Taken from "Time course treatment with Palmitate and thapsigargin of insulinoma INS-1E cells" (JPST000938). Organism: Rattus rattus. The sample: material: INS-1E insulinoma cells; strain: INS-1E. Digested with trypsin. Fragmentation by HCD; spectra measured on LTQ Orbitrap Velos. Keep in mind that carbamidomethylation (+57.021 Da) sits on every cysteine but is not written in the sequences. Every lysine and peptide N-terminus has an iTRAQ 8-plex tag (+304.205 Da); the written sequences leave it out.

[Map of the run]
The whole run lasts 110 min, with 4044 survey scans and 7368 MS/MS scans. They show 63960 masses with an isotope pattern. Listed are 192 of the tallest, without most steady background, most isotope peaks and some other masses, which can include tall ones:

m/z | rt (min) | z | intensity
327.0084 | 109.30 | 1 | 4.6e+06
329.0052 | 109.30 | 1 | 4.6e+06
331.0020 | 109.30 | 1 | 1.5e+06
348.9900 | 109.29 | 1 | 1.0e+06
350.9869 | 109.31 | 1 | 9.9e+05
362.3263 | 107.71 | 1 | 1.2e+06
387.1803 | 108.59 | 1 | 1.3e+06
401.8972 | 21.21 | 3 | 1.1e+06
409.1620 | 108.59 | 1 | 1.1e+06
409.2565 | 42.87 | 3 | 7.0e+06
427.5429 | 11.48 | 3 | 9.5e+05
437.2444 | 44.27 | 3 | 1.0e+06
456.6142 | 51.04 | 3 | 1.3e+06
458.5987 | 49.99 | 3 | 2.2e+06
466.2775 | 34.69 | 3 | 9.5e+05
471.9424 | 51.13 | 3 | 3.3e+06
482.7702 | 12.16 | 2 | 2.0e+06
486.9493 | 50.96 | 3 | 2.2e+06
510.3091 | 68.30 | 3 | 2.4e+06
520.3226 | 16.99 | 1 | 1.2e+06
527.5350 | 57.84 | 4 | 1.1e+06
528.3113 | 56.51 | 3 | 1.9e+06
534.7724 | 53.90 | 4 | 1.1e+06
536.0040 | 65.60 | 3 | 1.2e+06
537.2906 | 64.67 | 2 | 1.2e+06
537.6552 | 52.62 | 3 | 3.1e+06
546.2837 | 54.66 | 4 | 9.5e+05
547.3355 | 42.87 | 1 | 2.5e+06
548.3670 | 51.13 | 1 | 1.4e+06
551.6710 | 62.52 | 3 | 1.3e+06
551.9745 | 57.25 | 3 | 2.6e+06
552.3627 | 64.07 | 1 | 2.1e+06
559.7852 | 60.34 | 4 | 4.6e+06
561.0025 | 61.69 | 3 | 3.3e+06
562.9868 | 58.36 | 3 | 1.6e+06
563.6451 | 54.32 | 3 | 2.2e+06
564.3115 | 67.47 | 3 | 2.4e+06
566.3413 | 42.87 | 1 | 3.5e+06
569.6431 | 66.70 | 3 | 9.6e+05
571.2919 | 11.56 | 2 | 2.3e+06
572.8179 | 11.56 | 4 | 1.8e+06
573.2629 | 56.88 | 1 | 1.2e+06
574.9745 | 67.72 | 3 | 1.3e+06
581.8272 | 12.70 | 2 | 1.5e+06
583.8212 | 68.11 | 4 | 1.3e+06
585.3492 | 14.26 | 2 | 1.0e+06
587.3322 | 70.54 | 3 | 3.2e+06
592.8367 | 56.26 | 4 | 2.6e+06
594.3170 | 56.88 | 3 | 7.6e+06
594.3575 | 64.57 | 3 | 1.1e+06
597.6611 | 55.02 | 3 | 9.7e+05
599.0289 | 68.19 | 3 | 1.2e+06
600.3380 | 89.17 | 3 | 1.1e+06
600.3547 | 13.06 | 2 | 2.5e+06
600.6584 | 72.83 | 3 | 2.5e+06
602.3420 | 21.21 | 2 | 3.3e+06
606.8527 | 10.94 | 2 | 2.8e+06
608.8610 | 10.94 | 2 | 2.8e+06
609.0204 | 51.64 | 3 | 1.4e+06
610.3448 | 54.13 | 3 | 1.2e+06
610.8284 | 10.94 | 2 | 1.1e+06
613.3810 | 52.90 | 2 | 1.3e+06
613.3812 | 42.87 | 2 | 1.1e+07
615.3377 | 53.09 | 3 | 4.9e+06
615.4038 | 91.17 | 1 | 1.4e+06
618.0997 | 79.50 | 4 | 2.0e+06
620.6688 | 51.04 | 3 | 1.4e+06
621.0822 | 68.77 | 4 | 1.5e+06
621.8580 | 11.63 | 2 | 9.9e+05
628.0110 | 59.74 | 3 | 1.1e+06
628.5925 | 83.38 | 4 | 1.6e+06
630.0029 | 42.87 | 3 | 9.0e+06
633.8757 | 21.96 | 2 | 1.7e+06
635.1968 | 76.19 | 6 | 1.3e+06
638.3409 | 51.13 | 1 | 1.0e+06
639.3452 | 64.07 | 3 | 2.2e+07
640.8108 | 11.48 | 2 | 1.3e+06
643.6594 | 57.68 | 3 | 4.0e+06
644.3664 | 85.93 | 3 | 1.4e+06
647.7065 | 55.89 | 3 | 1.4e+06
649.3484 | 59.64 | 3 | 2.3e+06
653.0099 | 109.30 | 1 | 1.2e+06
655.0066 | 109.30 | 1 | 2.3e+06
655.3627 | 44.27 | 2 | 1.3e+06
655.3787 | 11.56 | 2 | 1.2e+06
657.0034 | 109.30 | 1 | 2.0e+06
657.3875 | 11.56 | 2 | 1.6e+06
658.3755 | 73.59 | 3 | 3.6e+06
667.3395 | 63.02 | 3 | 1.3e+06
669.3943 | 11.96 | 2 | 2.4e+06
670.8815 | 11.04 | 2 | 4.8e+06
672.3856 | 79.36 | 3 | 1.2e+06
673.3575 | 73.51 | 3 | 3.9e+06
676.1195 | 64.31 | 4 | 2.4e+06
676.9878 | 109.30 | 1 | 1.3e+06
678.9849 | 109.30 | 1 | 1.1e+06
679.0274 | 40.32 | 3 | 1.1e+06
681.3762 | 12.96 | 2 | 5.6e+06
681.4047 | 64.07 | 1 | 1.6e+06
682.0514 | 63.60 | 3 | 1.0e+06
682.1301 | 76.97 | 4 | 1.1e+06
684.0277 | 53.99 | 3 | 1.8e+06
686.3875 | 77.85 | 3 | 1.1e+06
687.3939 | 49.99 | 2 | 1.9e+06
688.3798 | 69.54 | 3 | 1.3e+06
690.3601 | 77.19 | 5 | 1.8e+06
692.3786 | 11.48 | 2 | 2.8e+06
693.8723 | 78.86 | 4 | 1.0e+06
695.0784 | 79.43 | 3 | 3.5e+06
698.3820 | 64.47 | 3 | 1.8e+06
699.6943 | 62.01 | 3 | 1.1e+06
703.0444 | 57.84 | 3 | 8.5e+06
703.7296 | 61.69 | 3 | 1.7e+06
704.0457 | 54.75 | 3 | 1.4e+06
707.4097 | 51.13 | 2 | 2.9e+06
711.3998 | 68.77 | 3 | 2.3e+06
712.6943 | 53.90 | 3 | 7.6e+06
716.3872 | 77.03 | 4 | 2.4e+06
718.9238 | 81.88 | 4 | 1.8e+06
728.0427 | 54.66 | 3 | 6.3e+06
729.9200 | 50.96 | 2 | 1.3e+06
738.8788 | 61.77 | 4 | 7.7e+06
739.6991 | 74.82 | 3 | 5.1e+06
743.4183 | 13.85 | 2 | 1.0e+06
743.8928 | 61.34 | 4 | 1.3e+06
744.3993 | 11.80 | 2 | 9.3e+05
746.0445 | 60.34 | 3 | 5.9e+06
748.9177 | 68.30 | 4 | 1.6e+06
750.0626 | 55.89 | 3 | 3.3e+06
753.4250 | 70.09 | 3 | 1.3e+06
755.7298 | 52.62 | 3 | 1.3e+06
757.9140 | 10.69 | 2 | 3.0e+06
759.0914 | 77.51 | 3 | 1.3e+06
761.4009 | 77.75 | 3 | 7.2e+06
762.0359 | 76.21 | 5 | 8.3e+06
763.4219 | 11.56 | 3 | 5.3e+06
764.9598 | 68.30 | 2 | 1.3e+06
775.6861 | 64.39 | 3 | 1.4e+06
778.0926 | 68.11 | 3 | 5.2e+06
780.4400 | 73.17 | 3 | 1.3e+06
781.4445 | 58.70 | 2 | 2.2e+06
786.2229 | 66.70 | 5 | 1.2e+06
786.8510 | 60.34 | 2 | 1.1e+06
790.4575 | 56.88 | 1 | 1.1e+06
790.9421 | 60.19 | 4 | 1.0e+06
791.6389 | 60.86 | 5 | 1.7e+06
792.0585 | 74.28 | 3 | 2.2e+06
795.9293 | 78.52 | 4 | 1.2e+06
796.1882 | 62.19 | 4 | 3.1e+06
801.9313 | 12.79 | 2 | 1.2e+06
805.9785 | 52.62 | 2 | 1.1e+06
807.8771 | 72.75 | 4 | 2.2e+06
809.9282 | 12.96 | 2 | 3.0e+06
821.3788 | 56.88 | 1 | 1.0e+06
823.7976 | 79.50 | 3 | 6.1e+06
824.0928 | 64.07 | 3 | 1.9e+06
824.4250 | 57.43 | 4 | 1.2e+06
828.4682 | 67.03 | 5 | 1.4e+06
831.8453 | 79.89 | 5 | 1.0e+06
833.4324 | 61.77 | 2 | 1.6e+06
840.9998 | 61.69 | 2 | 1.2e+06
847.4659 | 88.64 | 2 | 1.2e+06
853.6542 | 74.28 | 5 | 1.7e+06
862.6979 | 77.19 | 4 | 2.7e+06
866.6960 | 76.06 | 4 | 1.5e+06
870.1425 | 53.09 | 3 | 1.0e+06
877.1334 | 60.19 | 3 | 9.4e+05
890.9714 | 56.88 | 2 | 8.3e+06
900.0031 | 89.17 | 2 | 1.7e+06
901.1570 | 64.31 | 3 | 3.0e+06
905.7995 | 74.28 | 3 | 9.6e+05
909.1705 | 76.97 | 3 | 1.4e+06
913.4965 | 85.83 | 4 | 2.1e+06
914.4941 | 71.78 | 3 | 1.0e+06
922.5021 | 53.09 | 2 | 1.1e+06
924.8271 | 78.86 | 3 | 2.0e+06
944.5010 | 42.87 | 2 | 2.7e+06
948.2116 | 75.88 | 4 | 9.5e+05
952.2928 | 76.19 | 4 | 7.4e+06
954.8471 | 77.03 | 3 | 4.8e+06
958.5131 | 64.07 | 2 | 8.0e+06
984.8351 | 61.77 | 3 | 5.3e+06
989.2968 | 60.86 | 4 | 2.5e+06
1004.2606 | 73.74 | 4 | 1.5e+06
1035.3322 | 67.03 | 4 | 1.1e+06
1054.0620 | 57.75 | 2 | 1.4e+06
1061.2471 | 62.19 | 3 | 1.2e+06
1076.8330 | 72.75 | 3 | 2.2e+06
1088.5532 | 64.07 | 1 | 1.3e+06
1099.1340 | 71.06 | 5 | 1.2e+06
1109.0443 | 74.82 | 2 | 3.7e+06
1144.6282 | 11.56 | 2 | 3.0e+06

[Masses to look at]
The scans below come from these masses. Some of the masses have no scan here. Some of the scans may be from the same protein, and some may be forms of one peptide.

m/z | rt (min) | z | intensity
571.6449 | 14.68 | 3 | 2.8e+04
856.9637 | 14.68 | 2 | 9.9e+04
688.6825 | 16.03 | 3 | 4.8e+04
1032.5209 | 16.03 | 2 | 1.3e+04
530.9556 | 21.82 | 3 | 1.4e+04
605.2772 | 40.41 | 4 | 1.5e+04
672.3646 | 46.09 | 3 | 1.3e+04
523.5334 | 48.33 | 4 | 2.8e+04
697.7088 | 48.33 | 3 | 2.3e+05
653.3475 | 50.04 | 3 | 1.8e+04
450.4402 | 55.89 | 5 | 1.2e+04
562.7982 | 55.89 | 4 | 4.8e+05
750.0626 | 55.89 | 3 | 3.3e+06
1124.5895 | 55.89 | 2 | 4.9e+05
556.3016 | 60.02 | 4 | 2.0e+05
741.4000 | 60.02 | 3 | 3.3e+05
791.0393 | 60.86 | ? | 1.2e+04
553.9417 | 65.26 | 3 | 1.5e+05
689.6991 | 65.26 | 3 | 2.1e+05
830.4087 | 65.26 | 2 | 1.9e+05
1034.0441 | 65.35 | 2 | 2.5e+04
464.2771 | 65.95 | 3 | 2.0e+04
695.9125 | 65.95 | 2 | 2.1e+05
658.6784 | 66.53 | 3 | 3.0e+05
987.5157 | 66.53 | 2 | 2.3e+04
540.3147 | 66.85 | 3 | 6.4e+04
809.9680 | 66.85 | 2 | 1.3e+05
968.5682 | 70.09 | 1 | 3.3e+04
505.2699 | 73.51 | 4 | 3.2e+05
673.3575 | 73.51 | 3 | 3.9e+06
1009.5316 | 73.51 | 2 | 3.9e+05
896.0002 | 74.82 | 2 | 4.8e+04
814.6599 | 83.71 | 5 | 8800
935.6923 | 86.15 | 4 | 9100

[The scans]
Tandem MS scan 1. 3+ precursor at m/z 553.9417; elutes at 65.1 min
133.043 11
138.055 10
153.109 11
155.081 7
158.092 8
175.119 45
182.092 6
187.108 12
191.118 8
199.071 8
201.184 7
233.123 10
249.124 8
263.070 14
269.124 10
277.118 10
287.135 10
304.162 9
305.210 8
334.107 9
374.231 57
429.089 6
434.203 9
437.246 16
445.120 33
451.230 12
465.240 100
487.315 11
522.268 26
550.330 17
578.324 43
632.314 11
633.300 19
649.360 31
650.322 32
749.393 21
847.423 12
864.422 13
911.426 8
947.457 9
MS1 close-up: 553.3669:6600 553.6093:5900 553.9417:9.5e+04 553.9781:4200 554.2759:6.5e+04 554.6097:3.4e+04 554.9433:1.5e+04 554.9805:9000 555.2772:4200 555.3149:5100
Proposed sequence: CLAM(+15.99)DVQAFER, confident
Protein: cAMP-dependent protein kinase type II-beta regulatory subunit (Prkar2b, P12369, Rattus norvegicus)
Peak annotations:
m/z 175.119: y1
m/z 304.162: y2
m/z 451.230: y3
m/z 522.268: y4
m/z 650.322: y5
m/z 749.393: y6
m/z 864.422: y7
m/z 465.240: b1
m/z 578.324: b2
m/z 649.360: b3
m/z 911.426: b5
m/z 158.092: y1-NH3
m/z 287.135: y2-NH3
m/z 434.203: y3-NH3
m/z 632.314: y5-H2O
m/z 633.300: y5-NH3
m/z 947.457: y8-CH4SO
m/z 847.423: b5-CH4SO
m/z 437.246: a1
m/z 550.330: a2
m/z 249.124: int(FE-CO)
m/z 263.070: int(M(+15.99)D)
m/z 277.118: int(FE)
m/z 334.107: int(AM(+15.99)D)
m/z 133.043: imm C(cam)
m/z 305.210: intact tag

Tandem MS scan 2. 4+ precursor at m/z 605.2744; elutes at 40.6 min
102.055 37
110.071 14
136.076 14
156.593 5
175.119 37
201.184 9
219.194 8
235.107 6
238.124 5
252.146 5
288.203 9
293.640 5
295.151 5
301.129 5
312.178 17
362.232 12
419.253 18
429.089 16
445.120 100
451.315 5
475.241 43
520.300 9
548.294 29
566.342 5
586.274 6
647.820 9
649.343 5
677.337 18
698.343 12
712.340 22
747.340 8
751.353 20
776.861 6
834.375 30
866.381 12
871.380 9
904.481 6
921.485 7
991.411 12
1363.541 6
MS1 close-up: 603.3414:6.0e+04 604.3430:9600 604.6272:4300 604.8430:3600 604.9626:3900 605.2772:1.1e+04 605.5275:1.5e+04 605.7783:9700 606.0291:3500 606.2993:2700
Proposed sequence: GGEEPGRSYGEEDFEYHR, confident
Protein: Anion exchange protein 2 (Slc4a2, P23347, Rattus norvegicus)
Peak annotations:
m/z 175.119: y1
m/z 312.178: y2
m/z 156.593: y2^2+
m/z 475.241: y3
m/z 238.124: y3^2+
m/z 751.353: y5
m/z 866.381: y6
m/z 871.380: y14^2+
m/z 362.232: b1
m/z 419.253: b2
m/z 548.294: b3
m/z 677.337: b4
m/z 647.820: b10^2+
m/z 712.340: b11^2+
m/z 776.861: b12^2+
m/z 834.375: b13^2+
m/z 295.151: y2-NH3
m/z 586.274: y4-H2O
m/z 293.640: y4-H2O^2+
m/z 991.411: y16-H2O^2+
m/z 520.300: a3
m/z 649.343: a4
m/z 301.129: int(YH)
m/z 102.055: imm E
m/z 110.071: imm H
m/z 136.076: imm Y

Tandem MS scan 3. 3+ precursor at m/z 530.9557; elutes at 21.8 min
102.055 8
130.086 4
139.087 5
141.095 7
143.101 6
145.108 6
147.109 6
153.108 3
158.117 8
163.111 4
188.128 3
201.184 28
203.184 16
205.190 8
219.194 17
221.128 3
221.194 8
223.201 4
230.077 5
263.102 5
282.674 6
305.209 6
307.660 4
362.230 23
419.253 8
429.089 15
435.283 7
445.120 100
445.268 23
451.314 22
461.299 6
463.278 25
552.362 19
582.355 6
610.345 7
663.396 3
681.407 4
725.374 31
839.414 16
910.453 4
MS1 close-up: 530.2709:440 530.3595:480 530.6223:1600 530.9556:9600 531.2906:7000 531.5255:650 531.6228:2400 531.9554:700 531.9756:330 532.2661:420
Proposed sequence: GTFDNAETK, confident
Protein: Cytoplasmic dynein 1 heavy chain 1 (Dync1h1, P38650, Rattus norvegicus)
Peak annotations:
m/z 451.314: y1
m/z 552.362: y2
m/z 681.407: y3
m/z 362.230: b1
m/z 463.278: b2
m/z 610.345: b3
m/z 725.374: b4
m/z 839.414: b5
m/z 910.453: b6
m/z 663.396: y3-H2O
m/z 445.268: b2-H2O
m/z 435.283: a2
m/z 582.355: a3
m/z 102.055: imm E
m/z 305.209: intact tag

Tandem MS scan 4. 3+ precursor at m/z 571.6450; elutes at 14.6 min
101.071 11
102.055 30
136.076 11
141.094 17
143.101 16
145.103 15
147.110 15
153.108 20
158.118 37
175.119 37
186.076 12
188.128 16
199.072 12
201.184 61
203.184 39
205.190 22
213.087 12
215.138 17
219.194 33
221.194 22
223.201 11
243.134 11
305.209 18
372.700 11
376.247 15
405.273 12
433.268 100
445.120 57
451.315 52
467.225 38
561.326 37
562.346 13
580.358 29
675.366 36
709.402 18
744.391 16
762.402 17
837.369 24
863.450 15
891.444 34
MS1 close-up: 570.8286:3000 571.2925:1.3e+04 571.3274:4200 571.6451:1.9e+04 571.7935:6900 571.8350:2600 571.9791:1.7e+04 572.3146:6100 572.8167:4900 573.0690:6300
Proposed sequence: QQNSELEEK, confident
Protein: Golgin subfamily A member 2 (Golga2, Q62839, Rattus norvegicus)
Peak annotations:
m/z 451.315: y1
m/z 580.358: y2
m/z 709.402: y3
m/z 433.268: b1
m/z 561.326: b2
m/z 675.366: b3
m/z 762.402: b4
m/z 891.444: b5
m/z 562.346: y2-H2O
m/z 744.391: b4-H2O
m/z 405.273: a1
m/z 863.450: a5
m/z 101.071: imm Q
m/z 102.055: imm E
m/z 305.209: intact tag

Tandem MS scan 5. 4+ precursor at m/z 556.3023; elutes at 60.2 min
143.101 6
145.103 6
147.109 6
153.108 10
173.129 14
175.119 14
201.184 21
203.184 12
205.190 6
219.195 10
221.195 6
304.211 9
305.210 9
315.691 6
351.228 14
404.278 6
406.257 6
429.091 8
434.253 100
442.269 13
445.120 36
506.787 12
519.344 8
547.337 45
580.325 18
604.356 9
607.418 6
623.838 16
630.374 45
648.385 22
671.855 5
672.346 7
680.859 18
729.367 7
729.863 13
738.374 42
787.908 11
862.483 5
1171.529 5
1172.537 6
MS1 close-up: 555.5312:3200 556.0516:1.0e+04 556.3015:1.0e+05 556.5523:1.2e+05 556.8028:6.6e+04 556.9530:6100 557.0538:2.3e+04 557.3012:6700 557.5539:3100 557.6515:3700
Proposed sequence: ELTVDNSFEFEKR, confident
Protein: Probable ribosome biogenesis protein RLP24 (Rsl24d1, Q6P6G7, Rattus norvegicus)
Peak annotations:
m/z 175.119: y1
m/z 607.418: y2
m/z 304.211: y2^2+
m/z 442.269: y4^2+
m/z 506.787: y5^2+
m/z 580.325: y6^2+
m/z 623.838: y7^2+
m/z 680.859: y8^2+
m/z 738.374: y9^2+
m/z 787.908: y10^2+
m/z 434.253: b1
m/z 547.337: b2
m/z 648.385: b3
m/z 862.483: b5
m/z 671.855: y8-H2O^2+
m/z 672.346: y8-NH3^2+
m/z 729.367: y9-H2O^2+
m/z 729.863: y9-NH3^2+
m/z 630.374: b3-H2O
m/z 406.257: a1
m/z 519.344: a2
m/z 305.210: intact tag

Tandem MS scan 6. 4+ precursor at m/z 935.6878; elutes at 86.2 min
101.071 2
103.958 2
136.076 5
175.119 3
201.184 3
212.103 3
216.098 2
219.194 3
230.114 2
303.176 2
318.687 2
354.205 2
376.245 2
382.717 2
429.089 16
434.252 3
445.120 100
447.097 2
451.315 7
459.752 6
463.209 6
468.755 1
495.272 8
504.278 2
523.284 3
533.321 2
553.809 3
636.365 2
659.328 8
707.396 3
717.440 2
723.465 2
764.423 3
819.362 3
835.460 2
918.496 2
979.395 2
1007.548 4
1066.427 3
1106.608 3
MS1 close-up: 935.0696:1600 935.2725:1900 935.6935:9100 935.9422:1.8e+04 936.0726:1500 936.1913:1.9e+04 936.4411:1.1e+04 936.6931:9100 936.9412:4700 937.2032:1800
Proposed sequence: AM(+15.99)LAGATAVYSQFITQLTDENQSCCPVCQR, confident
Protein: DNA repair protein RAD50 (Rad50, A6HEE0, Rattus norvegicus)
Peak annotations:
m/z 175.119: y1
m/z 303.176: y2
m/z 463.209: y3
m/z 659.328: y5
m/z 819.362: y6
m/z 979.395: y7
m/z 1066.427: y8
m/z 376.245: b1
m/z 523.284: b2
m/z 636.365: b3
m/z 707.396: b4
m/z 764.423: b5
m/z 835.460: b6
m/z 1007.548: b8
m/z 1106.608: b9
m/z 918.496: b7-H2O
m/z 212.103: int(GAT-H2O)
m/z 230.114: int(GAT)
m/z 101.071: imm Q
m/z 136.076: imm Y

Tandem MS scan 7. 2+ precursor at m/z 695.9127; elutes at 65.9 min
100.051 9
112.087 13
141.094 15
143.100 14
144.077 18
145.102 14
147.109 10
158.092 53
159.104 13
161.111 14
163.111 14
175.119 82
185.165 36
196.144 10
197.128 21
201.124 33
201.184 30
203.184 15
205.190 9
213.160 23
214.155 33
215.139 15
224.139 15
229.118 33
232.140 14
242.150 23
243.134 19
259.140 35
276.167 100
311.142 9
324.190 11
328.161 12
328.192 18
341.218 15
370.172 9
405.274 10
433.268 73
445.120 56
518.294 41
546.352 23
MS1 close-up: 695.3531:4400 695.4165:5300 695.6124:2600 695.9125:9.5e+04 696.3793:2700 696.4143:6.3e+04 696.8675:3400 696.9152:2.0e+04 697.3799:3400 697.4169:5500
Proposed sequence: QLVIDLETR, confident
Protein: Caspase-9 (Casp9, A0A9K3Y7W8, Rattus norvegicus)
Peak annotations:
m/z 175.119: y1
m/z 276.167: y2
m/z 518.294: y4
m/z 433.268: b1
m/z 546.352: b2
m/z 158.092: y1-NH3
m/z 259.140: y2-NH3
m/z 405.274: a1
m/z 185.165: int(LV-CO)
m/z 201.124: int(ID-CO)
m/z 213.160: int(LV)
m/z 215.139: int(LE-CO)
m/z 229.118: int(ID)
m/z 243.134: int(LE)
m/z 328.192: int(VID)
m/z 112.087: imm R-NH3

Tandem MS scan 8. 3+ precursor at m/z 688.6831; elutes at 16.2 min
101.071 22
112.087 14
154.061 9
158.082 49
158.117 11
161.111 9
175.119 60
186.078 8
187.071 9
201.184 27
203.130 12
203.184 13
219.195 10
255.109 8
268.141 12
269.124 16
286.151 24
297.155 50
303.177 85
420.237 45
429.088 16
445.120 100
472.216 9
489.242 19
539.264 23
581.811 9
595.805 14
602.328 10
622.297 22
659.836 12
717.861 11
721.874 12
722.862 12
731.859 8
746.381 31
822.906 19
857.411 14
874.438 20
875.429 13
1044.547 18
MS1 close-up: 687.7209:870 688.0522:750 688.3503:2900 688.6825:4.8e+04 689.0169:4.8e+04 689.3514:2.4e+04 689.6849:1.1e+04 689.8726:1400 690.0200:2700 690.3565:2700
Proposed sequence: DSDRNQGLQGSLGEQR, confident
Protein: CWC25 spliceosome-associated protein homolog (Cwc25, A0A8I5ZK98, Rattus norvegicus)
Peak annotations:
m/z 175.119: y1
m/z 303.177: y2
m/z 489.242: y4
m/z 602.328: y5
m/z 746.381: y7
m/z 874.438: y8
m/z 1044.547: y10
m/z 721.874: y13^2+
m/z 822.906: y15^2+
m/z 420.237: b1
m/z 622.297: b3
m/z 539.264: b7^2+
m/z 595.805: b8^2+
m/z 659.836: b9^2+
m/z 731.859: b11^2+
m/z 286.151: y2-NH3
m/z 472.216: y4-NH3
m/z 857.411: y8-NH3
m/z 875.429: b5-NH3
m/z 722.862: b11-H2O^2+
m/z 187.071: int(GE)
m/z 101.071: imm Q
m/z 112.087: imm R-NH3

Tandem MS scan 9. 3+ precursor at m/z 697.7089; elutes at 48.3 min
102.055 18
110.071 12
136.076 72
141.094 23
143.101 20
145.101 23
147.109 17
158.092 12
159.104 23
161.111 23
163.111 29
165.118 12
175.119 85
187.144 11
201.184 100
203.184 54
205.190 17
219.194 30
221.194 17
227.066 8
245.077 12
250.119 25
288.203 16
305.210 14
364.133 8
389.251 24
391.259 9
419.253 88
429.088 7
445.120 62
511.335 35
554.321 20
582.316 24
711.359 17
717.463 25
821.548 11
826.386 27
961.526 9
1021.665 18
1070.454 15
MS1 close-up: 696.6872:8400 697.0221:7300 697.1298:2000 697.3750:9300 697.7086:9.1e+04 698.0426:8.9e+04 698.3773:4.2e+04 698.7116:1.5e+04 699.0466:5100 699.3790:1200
Proposed sequence: NYEDEDSLKTLR, confident
Protein: DNA topoisomerase 2 (Top2a, A0A8I6ADA9, Rattus norvegicus)
Peak annotations:
m/z 175.119: y1
m/z 288.203: y2
m/z 389.251: y3
m/z 821.548: y4
m/z 1021.665: y6
m/z 511.335: y6^2+
m/z 419.253: b1
m/z 582.316: b2
m/z 711.359: b3
m/z 826.386: b4
m/z 1070.454: b6
m/z 158.092: y1-NH3
m/z 391.259: a1
m/z 554.321: a2
m/z 227.066: int(ED-H2O)
m/z 245.077: int(ED)
m/z 102.055: imm E
m/z 136.076: imm Y
m/z 305.210: intact tag

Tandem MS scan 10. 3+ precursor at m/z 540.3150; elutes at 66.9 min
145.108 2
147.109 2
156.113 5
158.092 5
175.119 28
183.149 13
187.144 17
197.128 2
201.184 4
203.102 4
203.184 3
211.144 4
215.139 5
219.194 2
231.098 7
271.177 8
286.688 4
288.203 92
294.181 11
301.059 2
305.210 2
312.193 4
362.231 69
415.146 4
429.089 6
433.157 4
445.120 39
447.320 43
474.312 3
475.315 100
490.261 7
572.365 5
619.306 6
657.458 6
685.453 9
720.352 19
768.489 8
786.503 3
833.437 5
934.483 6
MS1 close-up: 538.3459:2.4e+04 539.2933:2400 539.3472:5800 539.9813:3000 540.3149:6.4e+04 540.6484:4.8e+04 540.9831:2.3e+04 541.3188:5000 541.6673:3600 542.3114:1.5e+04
Proposed sequence: GLPITITESDIR, confident
Protein: RNA-binding protein 5 (Rbm5, B2GV05, Rattus norvegicus)
Peak annotations:
m/z 175.119: y1
m/z 288.203: y2
m/z 490.261: y4
m/z 619.306: y5
m/z 720.352: y6
m/z 833.437: y7
m/z 934.483: y8
m/z 362.231: b1
m/z 475.315: b2
m/z 572.365: b3
m/z 685.453: b4
m/z 786.503: b5
m/z 158.092: y1-NH3
m/z 271.177: y2-NH3
m/z 768.489: b5-H2O
m/z 447.320: a2
m/z 657.458: a4
m/z 183.149: int(LP-CO)
m/z 187.144: int(IT-CO)
m/z 197.128: int(IT-H2O)
m/z 203.102: int(TE-CO)
m/z 211.144: int(LP)
m/z 215.139: int(IT)
m/z 231.098: int(TE)
m/z 294.181: int(PIT-H2O)
m/z 312.193: int(PIT)
m/z 433.157: int(TESD)
m/z 305.210: intact tag

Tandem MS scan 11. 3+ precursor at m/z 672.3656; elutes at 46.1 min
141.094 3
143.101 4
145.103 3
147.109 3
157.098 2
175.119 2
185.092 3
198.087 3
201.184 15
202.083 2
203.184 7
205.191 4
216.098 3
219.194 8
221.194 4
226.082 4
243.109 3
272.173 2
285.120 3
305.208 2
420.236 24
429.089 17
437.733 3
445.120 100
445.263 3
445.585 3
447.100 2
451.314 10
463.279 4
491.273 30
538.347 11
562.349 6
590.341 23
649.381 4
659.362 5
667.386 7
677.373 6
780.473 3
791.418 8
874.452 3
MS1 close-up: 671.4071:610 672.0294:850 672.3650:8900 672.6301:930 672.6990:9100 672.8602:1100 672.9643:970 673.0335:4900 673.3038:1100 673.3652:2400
Proposed sequence: DAVSNTTNQLESK, confident
Protein: Kinectin 1 (Ktn1, A0A8I6A4W2, Rattus norvegicus)
Peak annotations:
m/z 451.314: y1
m/z 538.347: y2
m/z 667.386: y3
m/z 780.473: y4
m/z 420.236: b1
m/z 491.273: b2
m/z 590.341: b3
m/z 677.373: b4
m/z 791.418: b5
m/z 649.381: y3-H2O
m/z 659.362: b4-H2O
m/z 874.452: b6-H2O
m/z 463.279: a2
m/z 562.349: a3
m/z 198.087: int(NT-H2O)
m/z 202.083: int(SN)
m/z 216.098: int(NT)
m/z 243.109: int(NQ)
m/z 305.208: intact tag

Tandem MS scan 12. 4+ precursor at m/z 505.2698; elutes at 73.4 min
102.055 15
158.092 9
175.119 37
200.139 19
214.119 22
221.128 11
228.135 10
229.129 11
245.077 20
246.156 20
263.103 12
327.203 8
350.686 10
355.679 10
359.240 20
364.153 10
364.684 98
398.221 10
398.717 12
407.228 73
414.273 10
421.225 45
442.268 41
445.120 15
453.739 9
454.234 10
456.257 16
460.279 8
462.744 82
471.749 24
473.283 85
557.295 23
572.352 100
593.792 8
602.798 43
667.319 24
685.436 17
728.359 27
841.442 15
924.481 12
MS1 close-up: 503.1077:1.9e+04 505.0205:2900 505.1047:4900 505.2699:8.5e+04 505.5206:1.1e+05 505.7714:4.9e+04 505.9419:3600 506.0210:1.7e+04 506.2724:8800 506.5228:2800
Proposed sequence: HN(+0.98)GNITFDEIVNIAR, probable
Protein: Large ribosomal subunit protein uL11 (Rpl12, P23358, Rattus norvegicus)
Peak annotations:
m/z 175.119: y1
m/z 246.156: y2
m/z 359.240: y3
m/z 473.283: y4
m/z 572.352: y5
m/z 685.436: y6
m/z 442.268: b1
m/z 557.295: b2
m/z 728.359: b4
m/z 364.684: b4^2+
m/z 841.442: b5
m/z 421.225: b5^2+
m/z 471.749: b6^2+
m/z 602.798: b8^2+
m/z 667.319: b9^2+
m/z 158.092: y1-NH3
m/z 229.129: y2-NH3
m/z 456.257: y4-NH3
m/z 355.679: b4-H2O^2+
m/z 924.481: b6-H2O
m/z 462.744: b6-H2O^2+
m/z 593.792: b8-H2O^2+
m/z 414.273: a1
m/z 200.139: int(NI-CO)
m/z 214.119: int(VN)
m/z 228.135: int(NI)
m/z 245.077: int(DE)
m/z 263.103: int(FD)
m/z 327.203: int(IVN)
m/z 364.153: int(TFD)
m/z 102.055: imm E

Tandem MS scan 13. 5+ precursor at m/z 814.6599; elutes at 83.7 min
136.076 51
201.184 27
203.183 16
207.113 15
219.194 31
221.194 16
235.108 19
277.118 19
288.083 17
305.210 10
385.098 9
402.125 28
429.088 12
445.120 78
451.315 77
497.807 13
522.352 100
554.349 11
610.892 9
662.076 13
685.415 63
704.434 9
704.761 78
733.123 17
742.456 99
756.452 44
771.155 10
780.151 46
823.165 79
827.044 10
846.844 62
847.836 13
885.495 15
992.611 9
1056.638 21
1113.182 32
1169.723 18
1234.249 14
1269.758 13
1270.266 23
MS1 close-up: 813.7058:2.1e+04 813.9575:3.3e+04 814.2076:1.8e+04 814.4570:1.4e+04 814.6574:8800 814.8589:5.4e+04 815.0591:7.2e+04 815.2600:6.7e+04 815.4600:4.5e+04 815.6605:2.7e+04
Proposed sequence: KQEIIKTTEQLIEAVNNGDFEAYAK, confident
Protein: Calcium/calmodulin-dependent protein kinase type II subunit beta (Camk2b, P08413, Rattus norvegicus)
Peak annotations:
m/z 451.315: y1
m/z 522.352: y2
m/z 685.415: y3
m/z 756.452: y4
m/z 885.495: y5
m/z 497.807: b3^2+
m/z 554.349: b4^2+
m/z 610.892: b5^2+
m/z 827.044: b6^2+
m/z 992.611: b9^2+
m/z 662.076: b9^3+
m/z 1056.638: b10^2+
m/z 704.761: b10^3+
m/z 1113.182: b11^2+
m/z 742.456: b11^3+
m/z 1169.723: b12^2+
m/z 780.151: b12^3+
m/z 1234.249: b13^2+
m/z 823.165: b13^3+
m/z 1269.758: b14^2+
m/z 846.844: b14^3+
m/z 207.113: int(AY-CO)
m/z 235.108: int(AY)
m/z 277.118: int(FE)
m/z 136.076: imm Y
m/z 305.210: intact tag
m/z 1270.266: b14^2+ iso1

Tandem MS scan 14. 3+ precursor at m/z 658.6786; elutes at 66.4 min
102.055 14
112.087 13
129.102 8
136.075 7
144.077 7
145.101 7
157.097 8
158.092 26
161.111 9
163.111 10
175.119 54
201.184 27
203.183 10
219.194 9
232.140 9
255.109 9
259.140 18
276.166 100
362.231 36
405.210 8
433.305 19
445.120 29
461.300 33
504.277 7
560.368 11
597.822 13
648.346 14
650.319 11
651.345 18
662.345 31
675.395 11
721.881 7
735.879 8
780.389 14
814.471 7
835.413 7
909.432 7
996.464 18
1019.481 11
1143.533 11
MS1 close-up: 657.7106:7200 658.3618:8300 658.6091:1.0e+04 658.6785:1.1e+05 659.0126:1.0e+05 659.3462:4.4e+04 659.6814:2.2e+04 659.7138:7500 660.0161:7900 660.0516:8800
Proposed sequence: GVVDRFSEEFVETR, confident
Protein: Sorting nexin-30 (Snx30, A0A0G2JUF2, Rattus norvegicus)
Peak annotations:
m/z 175.119: y1
m/z 276.166: y2
m/z 405.210: y3
m/z 504.277: y4
m/z 651.345: y5
m/z 780.389: y6
m/z 909.432: y7
m/z 996.464: y8
m/z 1143.533: y9
m/z 650.319: y10^2+
m/z 362.231: b1
m/z 461.300: b2
m/z 560.368: b3
m/z 675.395: b4
m/z 597.822: b8^2+
m/z 662.345: b9^2+
m/z 735.879: b10^2+
m/z 158.092: y1-NH3
m/z 259.140: y2-NH3
m/z 814.471: b5-NH3
m/z 433.305: a2
m/z 102.055: imm E
m/z 112.087: imm R-NH3

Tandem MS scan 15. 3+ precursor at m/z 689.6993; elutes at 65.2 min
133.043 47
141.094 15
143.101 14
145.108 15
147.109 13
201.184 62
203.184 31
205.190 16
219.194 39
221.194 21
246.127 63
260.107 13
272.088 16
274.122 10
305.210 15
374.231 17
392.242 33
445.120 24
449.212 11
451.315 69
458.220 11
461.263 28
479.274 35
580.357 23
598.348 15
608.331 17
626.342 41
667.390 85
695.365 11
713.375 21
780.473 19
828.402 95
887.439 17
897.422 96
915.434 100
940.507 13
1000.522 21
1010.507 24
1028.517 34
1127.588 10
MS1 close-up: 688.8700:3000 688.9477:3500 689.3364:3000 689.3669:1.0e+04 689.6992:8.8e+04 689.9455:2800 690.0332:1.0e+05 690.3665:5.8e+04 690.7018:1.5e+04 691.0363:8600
Proposed sequence: SSFSDSLVCISEK, confident
Protein: Crystallin beta-gamma domain containing 3 (Crybg3, M0RDY6, Rattus norvegicus)
Peak annotations:
m/z 451.315: y1
m/z 580.357: y2
m/z 667.390: y3
m/z 780.473: y4
m/z 940.507: y5
m/z 392.242: b1
m/z 479.274: b2
m/z 626.342: b3
m/z 713.375: b4
m/z 828.402: b5
m/z 915.434: b6
m/z 1028.517: b7
m/z 1127.588: b8
m/z 461.263: b2-H2O
m/z 608.331: b3-H2O
m/z 695.365: b4-H2O
m/z 897.422: b6-H2O
m/z 1010.507: b7-H2O
m/z 598.348: a3
m/z 887.439: a6
m/z 1000.522: a7
m/z 246.127: int(CI-CO)
m/z 260.107: int(VC)
m/z 274.122: int(CI)
m/z 133.043: imm C(cam)
m/z 305.210: intact tag

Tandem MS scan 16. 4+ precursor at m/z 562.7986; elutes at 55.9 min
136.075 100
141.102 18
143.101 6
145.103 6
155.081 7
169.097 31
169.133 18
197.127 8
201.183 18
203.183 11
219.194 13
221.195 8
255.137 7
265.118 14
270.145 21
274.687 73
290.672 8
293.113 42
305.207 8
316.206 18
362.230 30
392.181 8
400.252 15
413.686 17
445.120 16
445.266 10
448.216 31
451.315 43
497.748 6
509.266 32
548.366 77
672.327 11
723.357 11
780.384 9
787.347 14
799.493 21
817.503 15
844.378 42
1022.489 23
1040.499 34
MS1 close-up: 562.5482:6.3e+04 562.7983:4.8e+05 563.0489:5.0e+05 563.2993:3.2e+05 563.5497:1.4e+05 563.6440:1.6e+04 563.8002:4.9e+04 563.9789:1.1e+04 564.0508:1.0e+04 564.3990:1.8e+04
Proposed sequence: GM(+15.99)YDGPVYEVPATPK, confident
Protein: Dihydropyrimidinase-related protein 1 (Crmp1, Q62950, Rattus norvegicus)
Peak annotations:
m/z 451.315: y1
m/z 548.366: y2
m/z 274.687: y2^2+
m/z 817.503: y5
m/z 362.230: b1
m/z 509.266: b2
m/z 672.327: b3
m/z 787.347: b4
m/z 844.378: b5
m/z 1040.499: b7
m/z 316.206: y3-H2O^2+
m/z 799.493: y5-H2O
m/z 400.252: y5-H2O^2+
m/z 445.266: b2-CH4SO
m/z 723.357: b4-CH4SO
m/z 780.384: b5-CH4SO
m/z 1022.489: b7-H2O
m/z 141.102: int(PA-CO)
m/z 155.081: int(GP)
m/z 169.097: int(PA)
m/z 169.133: int(PV-CO)
m/z 197.127: int(PV)
m/z 265.118: int(YE-CO)
m/z 270.145: int(PAT)
m/z 293.113: int(YE)
m/z 392.181: int(VYE)
m/z 136.075: imm Y
m/z 305.207: intact tag

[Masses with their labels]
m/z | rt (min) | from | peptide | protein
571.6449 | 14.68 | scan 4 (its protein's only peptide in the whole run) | QQNSELEEK | Golga2 (rests on one peptide)
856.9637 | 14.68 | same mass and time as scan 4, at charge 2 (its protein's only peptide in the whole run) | QQNSELEEK | Golga2 (rests on one peptide)
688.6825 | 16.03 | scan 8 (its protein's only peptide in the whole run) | DSDRNQGLQGSLGEQR | Cwc25 (rests on one peptide)
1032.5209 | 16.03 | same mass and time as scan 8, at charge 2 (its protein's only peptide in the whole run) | DSDRNQGLQGSLGEQR | Cwc25 (rests on one peptide)
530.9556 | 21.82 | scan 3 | GTFDNAETK | Dync1h1
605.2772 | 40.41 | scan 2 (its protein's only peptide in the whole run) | GGEEPGRSYGEEDFEYHR | Slc4a2 (rests on one peptide)
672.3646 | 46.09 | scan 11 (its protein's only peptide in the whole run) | DAVSNTTNQLESK | Ktn1 (rests on one peptide)
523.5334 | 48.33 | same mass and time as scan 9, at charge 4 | NYEDEDSLKTLR | Top2a
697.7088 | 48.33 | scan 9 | NYEDEDSLKTLR | Top2a
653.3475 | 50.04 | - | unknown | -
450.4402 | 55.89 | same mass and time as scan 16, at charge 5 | GM(+15.99)YDGPVYEVPATPK | Crmp1
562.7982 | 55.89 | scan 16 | GM(+15.99)YDGPVYEVPATPK | Crmp1
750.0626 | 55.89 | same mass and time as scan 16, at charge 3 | GM(+15.99)YDGPVYEVPATPK | Crmp1
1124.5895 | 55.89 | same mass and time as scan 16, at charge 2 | GM(+15.99)YDGPVYEVPATPK | Crmp1
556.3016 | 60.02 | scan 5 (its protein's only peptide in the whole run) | ELTVDNSFEFEKR | Rsl24d1 (rests on one peptide)
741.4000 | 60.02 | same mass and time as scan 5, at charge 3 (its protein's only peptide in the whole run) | ELTVDNSFEFEKR | Rsl24d1 (rests on one peptide)
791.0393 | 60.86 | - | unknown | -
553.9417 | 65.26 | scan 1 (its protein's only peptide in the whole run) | CLAM(+15.99)DVQAFER | Prkar2b (rests on one peptide)
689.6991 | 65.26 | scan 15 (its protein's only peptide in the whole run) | SSFSDSLVCISEK | Crybg3 (rests on one peptide)
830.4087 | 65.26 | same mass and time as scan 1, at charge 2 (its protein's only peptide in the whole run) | CLAM(+15.99)DVQAFER | Prkar2b (rests on one peptide)
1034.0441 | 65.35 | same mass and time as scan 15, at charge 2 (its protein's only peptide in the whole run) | SSFSDSLVCISEK | Crybg3 (rests on one peptide)
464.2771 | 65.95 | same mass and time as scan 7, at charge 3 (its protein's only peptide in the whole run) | QLVIDLETR | Casp9 (rests on one peptide)
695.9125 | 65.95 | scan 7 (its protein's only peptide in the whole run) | QLVIDLETR | Casp9 (rests on one peptide)
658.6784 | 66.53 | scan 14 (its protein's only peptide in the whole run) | GVVDRFSEEFVETR | Snx30 (rests on one peptide)
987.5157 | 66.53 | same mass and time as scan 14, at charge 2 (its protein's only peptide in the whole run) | GVVDRFSEEFVETR | Snx30 (rests on one peptide)
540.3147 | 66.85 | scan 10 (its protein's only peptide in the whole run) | GLPITITESDIR | Rbm5 (rests on one peptide)
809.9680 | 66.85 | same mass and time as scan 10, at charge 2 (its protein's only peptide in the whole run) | GLPITITESDIR | Rbm5 (rests on one peptide)
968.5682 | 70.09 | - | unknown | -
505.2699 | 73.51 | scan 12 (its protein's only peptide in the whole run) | HN(+0.98)GNITFDEIVNIAR | Rpl12 (rests on one peptide)
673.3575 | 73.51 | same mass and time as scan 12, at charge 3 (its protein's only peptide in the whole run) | HN(+0.98)GNITFDEIVNIAR | Rpl12 (rests on one peptide)
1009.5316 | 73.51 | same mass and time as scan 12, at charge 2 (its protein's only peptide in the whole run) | HN(+0.98)GNITFDEIVNIAR | Rpl12 (rests on one peptide)
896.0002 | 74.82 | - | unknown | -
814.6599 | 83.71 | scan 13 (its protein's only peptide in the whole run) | KQEIIKTTEQLIEAVNNGDFEAYAK | Camk2b (rests on one peptide)
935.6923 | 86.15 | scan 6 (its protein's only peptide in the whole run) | AM(+15.99)LAGATAVYSQFITQLTDENQSCCPVCQR | Rad50 (rests on one peptide)